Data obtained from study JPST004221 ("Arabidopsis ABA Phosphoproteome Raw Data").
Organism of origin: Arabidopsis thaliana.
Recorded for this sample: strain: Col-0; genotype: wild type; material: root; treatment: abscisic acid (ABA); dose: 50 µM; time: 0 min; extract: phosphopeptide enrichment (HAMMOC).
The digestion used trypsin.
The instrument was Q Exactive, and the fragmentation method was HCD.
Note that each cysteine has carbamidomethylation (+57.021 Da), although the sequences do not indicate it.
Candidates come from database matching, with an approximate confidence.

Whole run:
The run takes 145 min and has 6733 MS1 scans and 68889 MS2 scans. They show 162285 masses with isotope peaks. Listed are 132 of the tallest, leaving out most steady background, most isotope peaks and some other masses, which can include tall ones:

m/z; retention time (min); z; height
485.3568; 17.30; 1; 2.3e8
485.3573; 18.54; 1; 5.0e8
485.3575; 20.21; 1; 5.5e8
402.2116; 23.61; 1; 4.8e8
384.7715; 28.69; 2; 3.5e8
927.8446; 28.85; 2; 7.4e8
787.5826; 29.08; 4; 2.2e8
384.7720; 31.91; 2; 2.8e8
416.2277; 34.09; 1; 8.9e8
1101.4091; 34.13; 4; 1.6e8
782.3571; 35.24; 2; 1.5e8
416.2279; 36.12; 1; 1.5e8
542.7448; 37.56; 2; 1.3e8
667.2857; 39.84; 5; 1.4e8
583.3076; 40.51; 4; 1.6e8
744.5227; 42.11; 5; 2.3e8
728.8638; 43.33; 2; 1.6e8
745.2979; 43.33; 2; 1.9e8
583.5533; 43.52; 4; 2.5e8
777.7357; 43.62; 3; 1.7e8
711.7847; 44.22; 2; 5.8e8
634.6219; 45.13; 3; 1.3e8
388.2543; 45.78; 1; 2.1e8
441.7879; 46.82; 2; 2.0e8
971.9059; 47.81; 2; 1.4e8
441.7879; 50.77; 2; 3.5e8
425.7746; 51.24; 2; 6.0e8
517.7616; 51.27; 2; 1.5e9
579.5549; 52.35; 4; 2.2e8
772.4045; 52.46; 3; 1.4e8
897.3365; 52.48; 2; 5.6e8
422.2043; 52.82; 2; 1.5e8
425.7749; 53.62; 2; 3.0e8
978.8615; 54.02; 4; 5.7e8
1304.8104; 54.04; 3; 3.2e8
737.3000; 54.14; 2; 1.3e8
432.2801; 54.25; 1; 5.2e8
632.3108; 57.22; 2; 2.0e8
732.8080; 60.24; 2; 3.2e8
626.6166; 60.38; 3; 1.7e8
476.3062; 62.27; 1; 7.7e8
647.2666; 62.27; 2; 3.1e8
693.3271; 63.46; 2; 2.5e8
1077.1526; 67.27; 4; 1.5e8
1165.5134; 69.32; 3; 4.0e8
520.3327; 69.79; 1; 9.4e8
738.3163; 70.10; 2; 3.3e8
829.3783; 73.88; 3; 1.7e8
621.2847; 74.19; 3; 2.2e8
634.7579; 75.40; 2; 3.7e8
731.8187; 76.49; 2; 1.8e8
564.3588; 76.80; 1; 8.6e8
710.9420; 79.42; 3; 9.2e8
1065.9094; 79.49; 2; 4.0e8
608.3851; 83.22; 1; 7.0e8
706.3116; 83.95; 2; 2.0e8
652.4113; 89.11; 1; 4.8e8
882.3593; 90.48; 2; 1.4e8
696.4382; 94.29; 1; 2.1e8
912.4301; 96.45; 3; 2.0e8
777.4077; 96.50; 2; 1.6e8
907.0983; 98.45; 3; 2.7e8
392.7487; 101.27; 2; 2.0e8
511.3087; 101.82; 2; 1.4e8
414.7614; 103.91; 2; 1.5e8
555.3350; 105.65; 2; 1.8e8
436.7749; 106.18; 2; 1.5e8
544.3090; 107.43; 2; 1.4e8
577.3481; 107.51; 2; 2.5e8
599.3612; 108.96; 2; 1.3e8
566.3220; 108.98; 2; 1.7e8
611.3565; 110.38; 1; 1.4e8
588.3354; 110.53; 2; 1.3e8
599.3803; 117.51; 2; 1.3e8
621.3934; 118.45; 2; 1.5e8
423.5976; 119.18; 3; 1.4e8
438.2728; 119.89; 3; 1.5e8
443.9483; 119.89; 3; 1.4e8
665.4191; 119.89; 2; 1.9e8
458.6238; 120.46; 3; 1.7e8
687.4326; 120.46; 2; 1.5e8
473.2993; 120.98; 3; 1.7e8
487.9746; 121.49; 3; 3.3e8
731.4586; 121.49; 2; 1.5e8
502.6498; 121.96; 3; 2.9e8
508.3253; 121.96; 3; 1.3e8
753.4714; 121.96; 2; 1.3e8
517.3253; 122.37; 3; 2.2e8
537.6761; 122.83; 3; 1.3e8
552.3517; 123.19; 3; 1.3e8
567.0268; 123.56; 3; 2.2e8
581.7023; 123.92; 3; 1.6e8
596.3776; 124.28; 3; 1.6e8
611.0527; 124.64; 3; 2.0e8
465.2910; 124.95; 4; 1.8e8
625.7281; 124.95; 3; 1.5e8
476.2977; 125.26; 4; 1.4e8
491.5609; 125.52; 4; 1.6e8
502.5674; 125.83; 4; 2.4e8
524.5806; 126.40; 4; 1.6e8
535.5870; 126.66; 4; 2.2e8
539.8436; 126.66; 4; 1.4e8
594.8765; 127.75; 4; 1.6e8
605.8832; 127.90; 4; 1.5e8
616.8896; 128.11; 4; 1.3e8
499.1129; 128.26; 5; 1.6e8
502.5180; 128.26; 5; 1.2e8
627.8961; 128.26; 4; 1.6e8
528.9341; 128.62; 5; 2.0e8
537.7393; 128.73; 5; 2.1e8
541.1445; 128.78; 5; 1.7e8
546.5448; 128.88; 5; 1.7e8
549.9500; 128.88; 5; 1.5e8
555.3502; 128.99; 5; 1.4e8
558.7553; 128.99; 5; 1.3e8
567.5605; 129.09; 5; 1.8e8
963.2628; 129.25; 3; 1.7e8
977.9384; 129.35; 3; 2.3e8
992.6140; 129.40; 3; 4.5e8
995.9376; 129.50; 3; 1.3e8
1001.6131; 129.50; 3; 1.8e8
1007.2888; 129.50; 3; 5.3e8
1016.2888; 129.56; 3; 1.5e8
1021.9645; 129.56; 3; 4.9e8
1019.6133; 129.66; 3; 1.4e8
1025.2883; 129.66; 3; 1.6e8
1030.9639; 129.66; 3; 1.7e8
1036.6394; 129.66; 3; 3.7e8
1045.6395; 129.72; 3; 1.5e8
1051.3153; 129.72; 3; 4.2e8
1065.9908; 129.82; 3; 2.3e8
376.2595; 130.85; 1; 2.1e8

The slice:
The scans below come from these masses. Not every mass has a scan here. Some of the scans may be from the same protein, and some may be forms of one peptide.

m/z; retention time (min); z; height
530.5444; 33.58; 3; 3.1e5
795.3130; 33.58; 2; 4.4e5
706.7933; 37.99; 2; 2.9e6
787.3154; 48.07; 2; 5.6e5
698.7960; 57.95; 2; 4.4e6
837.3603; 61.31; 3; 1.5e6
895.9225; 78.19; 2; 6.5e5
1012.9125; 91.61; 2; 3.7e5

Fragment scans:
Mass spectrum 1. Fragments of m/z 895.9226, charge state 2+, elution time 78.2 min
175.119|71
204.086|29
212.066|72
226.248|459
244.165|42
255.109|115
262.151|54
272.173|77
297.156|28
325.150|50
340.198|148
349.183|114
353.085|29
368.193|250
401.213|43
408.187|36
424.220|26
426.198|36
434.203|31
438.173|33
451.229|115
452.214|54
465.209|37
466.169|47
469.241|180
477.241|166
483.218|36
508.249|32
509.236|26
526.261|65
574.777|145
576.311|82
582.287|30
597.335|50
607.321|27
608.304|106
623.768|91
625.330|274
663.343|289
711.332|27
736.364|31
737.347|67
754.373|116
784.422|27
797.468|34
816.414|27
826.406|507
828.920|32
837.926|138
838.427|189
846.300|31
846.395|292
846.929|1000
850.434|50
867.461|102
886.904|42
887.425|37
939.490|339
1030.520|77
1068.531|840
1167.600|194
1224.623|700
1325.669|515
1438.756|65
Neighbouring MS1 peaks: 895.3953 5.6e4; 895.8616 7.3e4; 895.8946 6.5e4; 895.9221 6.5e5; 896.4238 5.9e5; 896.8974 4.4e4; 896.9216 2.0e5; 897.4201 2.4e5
Ions assigned: 175.12 (y(1)), 262.15 (y(2)), 349.18 (y(3)), 477.24 (y(4)), 576.31 (y(5)), 663.34 (y(6)), 826.41 (y(7)), 939.49 (y(8)), 1068.53 (y(9)), 1167.60 (y(10)), 1224.62 (y(11)), 1325.67 (y(12)), 1438.76 (y(13)), 353.09 (b(3)), 466.17 (b(4)), 255.11 (b(3)-H3PO4), 368.19 (b(4)-H3PO4), 469.24 (b(5)-H3PO4), 526.26 (b(6)-H3PO4), 625.33 (b(7)-H3PO4), 754.37 (b(8)-H3PO4), 867.46 (b(9)-H3PO4), 1030.52 (b(10)-H3PO4), 438.17 (a(4)), 846.93 (p-H3PO4++)
Best match: AS[Phospho]NLTGVEIYSVQSSR
Confidence: 0.99

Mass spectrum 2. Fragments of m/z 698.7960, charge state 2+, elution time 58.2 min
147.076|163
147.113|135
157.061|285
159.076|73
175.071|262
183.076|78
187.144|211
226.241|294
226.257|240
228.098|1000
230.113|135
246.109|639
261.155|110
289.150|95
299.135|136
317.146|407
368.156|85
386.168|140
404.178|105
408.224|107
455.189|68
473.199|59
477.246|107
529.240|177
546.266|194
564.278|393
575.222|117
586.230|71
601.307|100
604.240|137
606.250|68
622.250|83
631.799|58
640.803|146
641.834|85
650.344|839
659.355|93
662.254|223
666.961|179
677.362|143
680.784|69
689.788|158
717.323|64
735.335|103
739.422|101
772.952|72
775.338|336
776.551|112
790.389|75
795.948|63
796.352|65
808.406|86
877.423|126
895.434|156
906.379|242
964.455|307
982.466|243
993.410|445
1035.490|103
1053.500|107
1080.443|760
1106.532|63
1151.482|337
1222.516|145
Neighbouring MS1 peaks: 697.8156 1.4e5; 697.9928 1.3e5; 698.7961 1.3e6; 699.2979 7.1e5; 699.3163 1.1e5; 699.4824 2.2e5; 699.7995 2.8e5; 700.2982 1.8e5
Ions assigned: 147.11 (y(1)), 261.16 (y(2)), 408.22 (y(3)), 575.22 (y(4)), 662.25 (y(5)), 775.34 (y(6)), 906.38 (y(7)), 993.41 (y(8)), 1080.44 (y(9)), 1151.48 (y(10)), 1222.52 (y(11)), 175.07 (b(2)), 246.11 (b(3)), 317.15 (b(4)), 404.18 (b(5)), 622.25 (b(7)), 735.34 (b(8)), 477.25 (y(4)-H3PO4), 564.28 (y(5)-H3PO4), 677.36 (y(6)-H3PO4), 808.41 (y(7)-H3PO4), 895.43 (y(8)-H3PO4), 982.47 (y(9)-H3PO4), 1053.50 (y(10)-H3PO4), 157.06 (b(2)-H2O), 228.10 (b(3)-H2O), 299.14 (b(4)-H2O), 386.17 (b(5)-H2O), 473.20 (b(6)-H2O), 604.24 (b(7)-H2O), 717.32 (b(8)-H2O), 147.08 (a(2)), 289.15 (a(4)), 689.79 (p-H2O++), 159.08 (internal-SA), 230.11 (internal-SAA)
Best match: SSAASSMISS[Phospho]FNK
Confidence: 0.99

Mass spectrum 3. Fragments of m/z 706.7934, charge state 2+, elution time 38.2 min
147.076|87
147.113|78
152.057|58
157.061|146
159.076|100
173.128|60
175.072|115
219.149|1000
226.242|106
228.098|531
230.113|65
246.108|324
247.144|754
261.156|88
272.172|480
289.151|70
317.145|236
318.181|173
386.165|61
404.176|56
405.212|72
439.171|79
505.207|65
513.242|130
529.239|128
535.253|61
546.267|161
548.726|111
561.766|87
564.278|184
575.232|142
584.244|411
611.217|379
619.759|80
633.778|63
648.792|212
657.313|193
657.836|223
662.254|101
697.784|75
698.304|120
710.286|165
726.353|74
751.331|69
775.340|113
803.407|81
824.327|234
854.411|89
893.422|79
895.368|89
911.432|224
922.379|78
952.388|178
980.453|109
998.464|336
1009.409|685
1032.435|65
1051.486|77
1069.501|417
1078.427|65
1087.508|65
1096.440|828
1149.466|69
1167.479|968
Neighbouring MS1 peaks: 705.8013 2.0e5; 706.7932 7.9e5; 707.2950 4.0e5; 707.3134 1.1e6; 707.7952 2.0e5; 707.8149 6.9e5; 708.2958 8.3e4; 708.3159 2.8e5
Relative to scan 2, the neutral mass is about 15.99 Da heavier. Shared peaks include that scan's b(2), b(3), b(4), b(5), y(1), y(2), y(5) and y(6). Shifted by that mass: that scan's b(8) to 751.33, y(7) to 922.38, y(8) to 1009.41, y(9) to 1096.44, y(10) to 1167.48.
Ions assigned: 147.11 (y(1)), 261.16 (y(2)), 662.25 (y(5)), 775.34 (y(6)), 922.38 (y(7)), 1009.41 (y(8)), 505.21 (y(8)++), 1096.44 (y(9)), 548.73 (y(9)++), 1167.48 (y(10)), 584.24 (y(10)++), 619.76 (y(11)++), 175.07 (b(2)), 246.11 (b(3)), 317.15 (b(4)), 404.18 (b(5)), 751.33 (b(8)), 564.28 (y(5)-H3PO4), 911.43 (y(8)-H3PO4), 998.46 (y(9)-H3PO4), 1032.44 (y(9)-CH4SO), 1078.43 (y(9)-H2O), 1069.50 (y(10)-H3PO4), 1149.47 (y(10)-H2O), 535.25 (y(10)-H3PO4++), 157.06 (b(2)-H2O), 228.10 (b(3)-H2O), 386.17 (b(5)-H2O), 147.08 (a(2)), 289.15 (a(4)), 697.78 (p-H2O++), 159.08 (internal-SA), 230.11 (internal-SAA)
Best match: SSAASSM[Oxidation]ISS[Phospho]FNK
Confidence: 0.80
Runners-up: SSAASSM[Oxidation]IS[Phospho]SFNK 0.20

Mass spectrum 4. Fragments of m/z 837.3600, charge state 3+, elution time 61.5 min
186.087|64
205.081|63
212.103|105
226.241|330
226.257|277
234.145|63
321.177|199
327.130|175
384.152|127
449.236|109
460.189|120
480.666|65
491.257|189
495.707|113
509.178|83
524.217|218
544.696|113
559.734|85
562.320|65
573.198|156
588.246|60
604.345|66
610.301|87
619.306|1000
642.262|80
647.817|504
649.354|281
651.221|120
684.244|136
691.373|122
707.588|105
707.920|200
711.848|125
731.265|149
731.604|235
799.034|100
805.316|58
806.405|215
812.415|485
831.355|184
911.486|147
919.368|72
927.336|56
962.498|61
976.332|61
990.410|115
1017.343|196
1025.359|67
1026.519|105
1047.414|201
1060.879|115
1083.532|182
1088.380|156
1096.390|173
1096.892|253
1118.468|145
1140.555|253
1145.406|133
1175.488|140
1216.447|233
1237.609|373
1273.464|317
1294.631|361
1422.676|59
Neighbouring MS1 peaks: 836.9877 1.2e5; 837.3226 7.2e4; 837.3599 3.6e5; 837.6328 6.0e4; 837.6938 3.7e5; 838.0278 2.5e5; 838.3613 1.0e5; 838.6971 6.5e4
Ions assigned: 234.15 (y(2)), 321.18 (y(3)), 449.24 (y(4)), 562.32 (y(5)), 649.35 (y(6)), 812.42 (y(7)), 911.49 (y(8)), 1026.52 (y(9)), 1083.53 (y(10)), 1140.56 (y(11)), 1237.61 (y(12)), 619.31 (y(12)++), 1294.63 (y(13)), 647.82 (y(13)++), 1422.68 (y(15)), 711.85 (y(15)++), 480.67 (b(8)++), 1017.34 (b(9)), 509.18 (b(9)++), 1088.38 (b(10)), 544.70 (b(10)++), 1145.41 (b(11)), 1216.45 (b(12)), 1273.46 (b(13)), 610.30 (y(12)-H2O++), 642.26 (b(6)-H3PO4), 919.37 (b(9)-H3PO4), 460.19 (b(9)-H3PO4++), 990.41 (b(10)-H3PO4), 495.71 (b(10)-H3PO4++), 524.22 (b(11)-H3PO4++), 1118.47 (b(12)-H3PO4), 559.73 (b(12)-H3PO4++), 1175.49 (b(13)-H3PO4), 588.25 (b(13)-H3PO4++), 831.36 (p-H2O+++), 186.09 (internal-GGA), 212.10 (internal-GPG), 327.13 (internal-PGGD)
Best match: HGYTNS[Phospho]YGGAGAGPGGDVYSLQSSK
Confidence: 0.60
Runners-up: HGYT[Phospho]NSYGGAGAGPGGDVYSLQSSK 0.40

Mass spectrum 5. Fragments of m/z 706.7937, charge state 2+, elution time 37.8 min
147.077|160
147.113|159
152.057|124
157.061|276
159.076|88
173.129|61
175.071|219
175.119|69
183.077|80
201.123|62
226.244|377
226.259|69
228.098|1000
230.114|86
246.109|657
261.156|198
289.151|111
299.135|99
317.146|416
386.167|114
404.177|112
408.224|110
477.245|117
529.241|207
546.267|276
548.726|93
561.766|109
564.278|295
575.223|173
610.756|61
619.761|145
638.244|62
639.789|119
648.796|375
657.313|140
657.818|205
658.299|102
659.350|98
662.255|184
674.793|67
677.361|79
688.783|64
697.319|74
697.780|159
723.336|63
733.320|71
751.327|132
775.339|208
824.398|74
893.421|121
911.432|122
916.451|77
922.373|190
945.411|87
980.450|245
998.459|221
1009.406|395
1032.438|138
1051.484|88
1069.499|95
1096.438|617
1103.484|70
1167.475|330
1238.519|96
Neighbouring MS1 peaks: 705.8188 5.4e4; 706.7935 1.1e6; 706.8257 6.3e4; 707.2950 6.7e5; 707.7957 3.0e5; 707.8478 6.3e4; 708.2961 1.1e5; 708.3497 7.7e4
Relative to scan 2, the neutral mass is about 16.00 Da heavier. The peaks in common include that scan's b(4), b(5), y(1), y(2), y(3), y(4), y(5) and y(6). Moved by the same mass: that scan's b(7) to 638.24, b(8) to 751.33, y(7) to 922.37, y(8) to 1009.41, y(9) to 1096.44.
Ions assigned: 147.11 (y(1)), 261.16 (y(2)), 408.22 (y(3)), 575.22 (y(4)), 662.26 (y(5)), 775.34 (y(6)), 922.37 (y(7)), 1009.41 (y(8)), 1096.44 (y(9)), 548.73 (y(9)++), 1167.48 (y(10)), 1238.52 (y(11)), 619.76 (y(11)++), 175.07 (b(2)), 246.11 (b(3)), 317.15 (b(4)), 404.18 (b(5)), 638.24 (b(7)), 751.33 (b(8)), 477.25 (y(4)-H3PO4), 564.28 (y(5)-H3PO4), 677.36 (y(6)-H3PO4), 824.40 (y(7)-H3PO4), 911.43 (y(8)-H3PO4), 945.41 (y(8)-CH4SO), 998.46 (y(9)-H3PO4), 1032.44 (y(9)-CH4SO), 1069.50 (y(10)-H3PO4), 1103.48 (y(10)-CH4SO), 610.76 (y(11)-H2O++), 157.06 (b(2)-H2O), 228.10 (b(3)-H2O), 299.14 (b(4)-H2O), 386.17 (b(5)-H2O), 733.32 (b(8)-H2O), 147.08 (a(2)), 289.15 (a(4)), 723.34 (a(8)), 674.79 (p-CH4SO++), 697.78 (p-H2O++), 159.08 (internal-SA), 173.13 (internal-IS-CO), 201.12 (internal-IS), 230.11 (internal-SAA)
Best match: SSAASSM[Oxidation]ISS[Phospho]FNK
Confidence: 0.98

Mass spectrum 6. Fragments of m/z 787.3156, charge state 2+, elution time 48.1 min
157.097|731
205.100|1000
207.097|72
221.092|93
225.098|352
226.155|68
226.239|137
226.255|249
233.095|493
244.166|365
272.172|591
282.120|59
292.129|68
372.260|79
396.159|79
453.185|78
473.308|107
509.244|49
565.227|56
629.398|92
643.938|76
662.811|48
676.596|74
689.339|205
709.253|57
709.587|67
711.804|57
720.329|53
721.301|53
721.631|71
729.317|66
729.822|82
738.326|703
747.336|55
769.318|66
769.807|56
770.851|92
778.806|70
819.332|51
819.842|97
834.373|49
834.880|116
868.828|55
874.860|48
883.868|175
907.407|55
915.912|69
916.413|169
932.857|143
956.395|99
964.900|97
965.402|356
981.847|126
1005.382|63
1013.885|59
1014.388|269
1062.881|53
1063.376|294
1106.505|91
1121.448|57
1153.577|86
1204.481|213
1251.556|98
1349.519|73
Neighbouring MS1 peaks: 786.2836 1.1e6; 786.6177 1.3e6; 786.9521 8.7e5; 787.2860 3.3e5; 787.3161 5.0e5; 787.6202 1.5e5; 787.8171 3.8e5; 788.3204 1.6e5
Ions assigned: 272.17 (y(2)), 453.19 (y(3)), 1349.52 (y(12)), 225.10 (b(2)), 282.12 (b(3)), 396.16 (b(5)), 509.24 (b(6)), 1121.45 (b(11)), 1251.56 (y(12)-H3PO4), 1204.48 (b(12)-H3PO4), 738.33 (p-H3PO4++), 778.81 (p-NH3++)
Best match: SHGGGLNSS[Phospho]MIT[Phospho]PR
Confidence: 0.45
Runners-up: SHGGGLNS[Phospho]SMIT[Phospho]PR 0.40

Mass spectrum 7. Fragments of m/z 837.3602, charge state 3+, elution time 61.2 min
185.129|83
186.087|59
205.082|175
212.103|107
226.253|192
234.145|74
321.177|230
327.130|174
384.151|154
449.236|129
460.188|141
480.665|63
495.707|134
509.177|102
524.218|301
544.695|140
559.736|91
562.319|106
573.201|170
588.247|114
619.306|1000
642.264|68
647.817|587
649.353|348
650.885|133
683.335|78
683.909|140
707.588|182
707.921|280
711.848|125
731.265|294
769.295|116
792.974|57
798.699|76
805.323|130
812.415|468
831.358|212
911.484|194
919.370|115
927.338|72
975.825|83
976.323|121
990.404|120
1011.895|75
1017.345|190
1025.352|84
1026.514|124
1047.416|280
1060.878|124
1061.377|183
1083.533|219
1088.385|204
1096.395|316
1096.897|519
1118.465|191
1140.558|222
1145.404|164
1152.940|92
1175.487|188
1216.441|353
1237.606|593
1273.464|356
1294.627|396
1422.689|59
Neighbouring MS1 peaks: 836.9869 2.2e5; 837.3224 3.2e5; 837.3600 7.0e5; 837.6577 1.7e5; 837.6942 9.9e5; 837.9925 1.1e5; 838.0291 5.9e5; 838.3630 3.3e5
Ions assigned: 234.15 (y(2)), 321.18 (y(3)), 449.24 (y(4)), 562.32 (y(5)), 649.35 (y(6)), 812.42 (y(7)), 911.48 (y(8)), 1026.51 (y(9)), 1083.53 (y(10)), 1140.56 (y(11)), 1237.61 (y(12)), 619.31 (y(12)++), 1294.63 (y(13)), 647.82 (y(13)++), 683.34 (y(14)++), 1422.69 (y(15)), 711.85 (y(15)++), 480.67 (b(8)++), 1017.35 (b(9)), 509.18 (b(9)++), 1088.39 (b(10)), 544.70 (b(10)++), 1145.40 (b(11)), 573.20 (b(11)++), 1216.44 (b(12)), 1273.46 (b(13)), 642.26 (b(6)-H3PO4), 805.32 (b(7)-H3PO4), 919.37 (b(9)-H3PO4), 460.19 (b(9)-H3PO4++), 990.40 (b(10)-H3PO4), 495.71 (b(10)-H3PO4++), 524.22 (b(11)-H3PO4++), 1118.47 (b(12)-H3PO4), 559.74 (b(12)-H3PO4++), 1175.49 (b(13)-H3PO4), 588.25 (b(13)-H3PO4++), 831.36 (p-H2O+++), 186.09 (internal-GGA), 212.10 (internal-GPG), 327.13 (internal-PGGD)
Best match: HGYTNS[Phospho]YGGAGAGPGGDVYSLQSSK
Confidence: 0.55
Runners-up: HGYT[Phospho]NSYGGAGAGPGGDVYSLQSSK 0.40

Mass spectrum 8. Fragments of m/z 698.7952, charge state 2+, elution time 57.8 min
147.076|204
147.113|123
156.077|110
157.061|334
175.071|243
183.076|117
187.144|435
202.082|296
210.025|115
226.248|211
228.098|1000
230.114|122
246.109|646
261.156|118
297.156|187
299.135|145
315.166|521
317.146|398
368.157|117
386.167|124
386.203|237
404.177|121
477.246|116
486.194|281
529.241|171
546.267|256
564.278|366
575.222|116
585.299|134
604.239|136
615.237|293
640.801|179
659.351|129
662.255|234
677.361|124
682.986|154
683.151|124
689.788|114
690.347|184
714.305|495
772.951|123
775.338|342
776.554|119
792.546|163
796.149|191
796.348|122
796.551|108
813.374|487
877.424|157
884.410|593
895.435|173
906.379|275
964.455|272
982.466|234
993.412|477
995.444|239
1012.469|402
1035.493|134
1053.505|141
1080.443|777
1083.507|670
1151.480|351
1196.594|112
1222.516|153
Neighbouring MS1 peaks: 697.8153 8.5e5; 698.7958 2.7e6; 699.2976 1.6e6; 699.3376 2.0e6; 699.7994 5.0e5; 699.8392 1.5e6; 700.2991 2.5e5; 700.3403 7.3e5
Same precursor as scan 2 and at about the same time. Shared peaks include scan 2's y(4), y(5), y(6), y(7), y(8), y(9), y(10) and y(11).
Ions assigned: 147.11 (y(1)), 261.16 (y(2)), 575.22 (y(4)), 662.26 (y(5)), 775.34 (y(6)), 906.38 (y(7)), 993.41 (y(8)), 1080.44 (y(9)), 1151.48 (y(10)), 1222.52 (y(11)), 175.07 (b(2)), 246.11 (b(3)), 317.15 (b(4)), 404.18 (b(5)), 477.25 (y(4)-H3PO4), 564.28 (y(5)-H3PO4), 677.36 (y(6)-H3PO4), 895.44 (y(8)-H3PO4), 982.47 (y(9)-H3PO4), 1053.51 (y(10)-H3PO4), 157.06 (b(2)-H2O), 228.10 (b(3)-H2O), 299.14 (b(4)-H2O), 386.17 (b(5)-H2O), 604.24 (b(7)-H2O), 147.08 (a(2)), 689.79 (p-H2O++), 230.11 (internal-SAA)
Best match: SSAASSMISS[Phospho]FNK
Confidence: 0.98

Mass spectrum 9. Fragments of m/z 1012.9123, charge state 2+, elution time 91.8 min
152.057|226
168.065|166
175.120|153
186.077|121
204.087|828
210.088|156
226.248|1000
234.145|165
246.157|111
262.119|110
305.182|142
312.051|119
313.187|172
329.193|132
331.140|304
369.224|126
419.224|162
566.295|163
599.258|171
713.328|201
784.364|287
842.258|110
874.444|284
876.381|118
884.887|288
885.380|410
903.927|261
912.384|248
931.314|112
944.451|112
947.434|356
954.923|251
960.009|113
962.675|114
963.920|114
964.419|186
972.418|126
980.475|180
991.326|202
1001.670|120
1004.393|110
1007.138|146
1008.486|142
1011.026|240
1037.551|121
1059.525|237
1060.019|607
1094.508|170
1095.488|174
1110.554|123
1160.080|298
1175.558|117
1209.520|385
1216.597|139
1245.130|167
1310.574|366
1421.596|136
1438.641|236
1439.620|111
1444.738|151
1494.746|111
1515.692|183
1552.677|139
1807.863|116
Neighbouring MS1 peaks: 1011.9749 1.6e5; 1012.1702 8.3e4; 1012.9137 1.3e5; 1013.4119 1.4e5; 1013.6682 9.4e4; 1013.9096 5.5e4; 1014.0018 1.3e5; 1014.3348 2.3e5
Ions assigned: 234.15 (y(2)), 305.18 (y(3)), 419.22 (y(4)), 566.30 (y(5)), 713.33 (y(6)), 784.36 (y(7)), 947.43 (y(8)), 1094.51 (y(9)), 1209.52 (y(10)), 1310.57 (y(11)), 1438.64 (y(12)), 1552.68 (y(13)), 931.31 (b(8)), 1421.60 (y(12)-NH3), 884.89 (y(15)-H3PO4++), 963.92 (p-H3PO4++), 1004.39 (p-NH3++), 964.42 (p-H3PO4++ isotope)
Best match: ASS[Phospho]FNQTDFYAM[Oxidation]FNASK
Confidence: 0.75
Runners-up: AS[Phospho]SFNQTDFYAM[Oxidation]FNASK 0.25

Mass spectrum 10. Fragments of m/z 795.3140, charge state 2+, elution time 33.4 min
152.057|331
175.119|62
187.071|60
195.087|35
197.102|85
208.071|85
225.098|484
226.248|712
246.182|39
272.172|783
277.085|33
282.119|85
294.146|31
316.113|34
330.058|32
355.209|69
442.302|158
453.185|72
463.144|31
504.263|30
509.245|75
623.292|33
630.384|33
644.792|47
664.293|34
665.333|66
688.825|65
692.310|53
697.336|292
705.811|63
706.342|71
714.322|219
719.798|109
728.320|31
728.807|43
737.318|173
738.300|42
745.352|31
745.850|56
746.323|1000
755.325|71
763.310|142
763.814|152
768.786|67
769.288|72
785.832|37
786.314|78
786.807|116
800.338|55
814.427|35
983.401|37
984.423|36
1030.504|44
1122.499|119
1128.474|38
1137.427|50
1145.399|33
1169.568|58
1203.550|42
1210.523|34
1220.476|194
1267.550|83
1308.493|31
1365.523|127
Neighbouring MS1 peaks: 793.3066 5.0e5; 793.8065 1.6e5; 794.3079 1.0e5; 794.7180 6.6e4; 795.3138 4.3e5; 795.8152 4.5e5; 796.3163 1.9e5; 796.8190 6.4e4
Ions assigned: 175.12 (y(1)), 272.17 (y(2)), 453.19 (y(3)), 800.34 (y(6)), 1308.49 (y(11)), 1365.52 (y(12)), 225.10 (b(2)), 282.12 (b(3)), 509.25 (b(6)), 623.29 (b(7)), 1137.43 (b(11)), 355.21 (y(3)-H3PO4), 983.40 (y(8)-H3PO4), 1210.52 (y(11)-H3PO4), 1267.55 (y(12)-H3PO4), 692.31 (b(8)-H3PO4), 1220.48 (b(12)-H3PO4), 197.10 (a(2)), 746.32 (p-H3PO4++), 763.31 (p-CH4SO++), 786.31 (p-H2O++), 786.81 (p-NH3++), 195.09 (internal-HG), 763.81 (p-CH4SO++ isotope)
Best match: SHGGGLNS[Phospho]SM[Oxidation]IT[Phospho]PR
Confidence: 0.95
Runners-up: SHGGGLNSS[Phospho]M[Oxidation]IT[Phospho]PR 0.05

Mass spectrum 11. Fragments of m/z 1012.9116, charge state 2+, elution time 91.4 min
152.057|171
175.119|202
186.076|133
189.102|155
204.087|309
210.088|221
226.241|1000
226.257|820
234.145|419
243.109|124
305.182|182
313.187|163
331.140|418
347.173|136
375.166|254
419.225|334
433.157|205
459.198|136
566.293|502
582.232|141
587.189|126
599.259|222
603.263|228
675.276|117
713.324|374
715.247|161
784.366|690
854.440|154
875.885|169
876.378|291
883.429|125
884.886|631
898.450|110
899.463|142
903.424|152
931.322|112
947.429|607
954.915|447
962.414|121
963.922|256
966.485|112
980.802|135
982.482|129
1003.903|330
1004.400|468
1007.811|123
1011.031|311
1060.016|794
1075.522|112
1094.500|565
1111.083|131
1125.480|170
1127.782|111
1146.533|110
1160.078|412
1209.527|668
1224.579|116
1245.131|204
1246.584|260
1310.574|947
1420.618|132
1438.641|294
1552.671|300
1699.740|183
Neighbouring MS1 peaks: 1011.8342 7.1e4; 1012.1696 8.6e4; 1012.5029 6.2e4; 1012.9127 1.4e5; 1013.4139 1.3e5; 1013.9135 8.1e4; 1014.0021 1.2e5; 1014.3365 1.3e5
Ions assigned: 234.15 (y(2)), 305.18 (y(3)), 419.23 (y(4)), 566.29 (y(5)), 713.32 (y(6)), 784.37 (y(7)), 947.43 (y(8)), 1094.50 (y(9)), 1209.53 (y(10)), 1310.57 (y(11)), 1438.64 (y(12)), 1552.67 (y(13)), 1699.74 (y(14)), 587.19 (b(5)), 715.25 (b(6)), 931.32 (b(8)), 883.43 (y(8)-CH4SO), 1246.58 (y(11)-CH4SO), 1420.62 (y(12)-H2O), 884.89 (y(15)-H3PO4++), 375.17 (b(4)-H3PO4), 963.92 (p-H3PO4++), 1003.90 (p-H2O++), 1004.40 (p-NH3++), 243.11 (internal-NQ)
Best match: ASS[Phospho]FNQTDFYAM[Oxidation]FNASK
Confidence: 0.80
Runners-up: AS[Phospho]SFNQTDFYAM[Oxidation]FNASK 0.20

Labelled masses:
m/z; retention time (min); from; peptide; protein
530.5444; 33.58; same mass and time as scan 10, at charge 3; SHGGGLNS[Phospho]SM[Oxidation]IT[Phospho]PR (site uncertain); PIN2
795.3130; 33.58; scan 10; SHGGGLNS[Phospho]SM[Oxidation]IT[Phospho]PR (site uncertain); PIN2
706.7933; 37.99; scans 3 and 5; SSAASSM[Oxidation]ISS[Phospho]FNK; PIN2
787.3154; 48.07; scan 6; SHGGGLNSS[Phospho]MIT[Phospho]PR (site uncertain); PIN2
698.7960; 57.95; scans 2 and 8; SSAASSMISS[Phospho]FNK; PIN2
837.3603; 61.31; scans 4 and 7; HGYTNS[Phospho]YGGAGAGPGGDVYSLQSSK (site uncertain); PIN2
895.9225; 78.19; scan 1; AS[Phospho]NLTGVEIYSVQSSR; PIN2
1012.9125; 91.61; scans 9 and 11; ASS[Phospho]FNQTDFYAM[Oxidation]FNASK (site uncertain); PIN2

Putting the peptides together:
- Scans 1, 2, 3, 4, 5, 6, 7, 8, 9, 10 and 11: 5 peptides of Auxin efflux carrier component 2 (PIN2, Q9LU77). These scans cover residues 209-251, 257-273 and 279-303 of its 647 residues.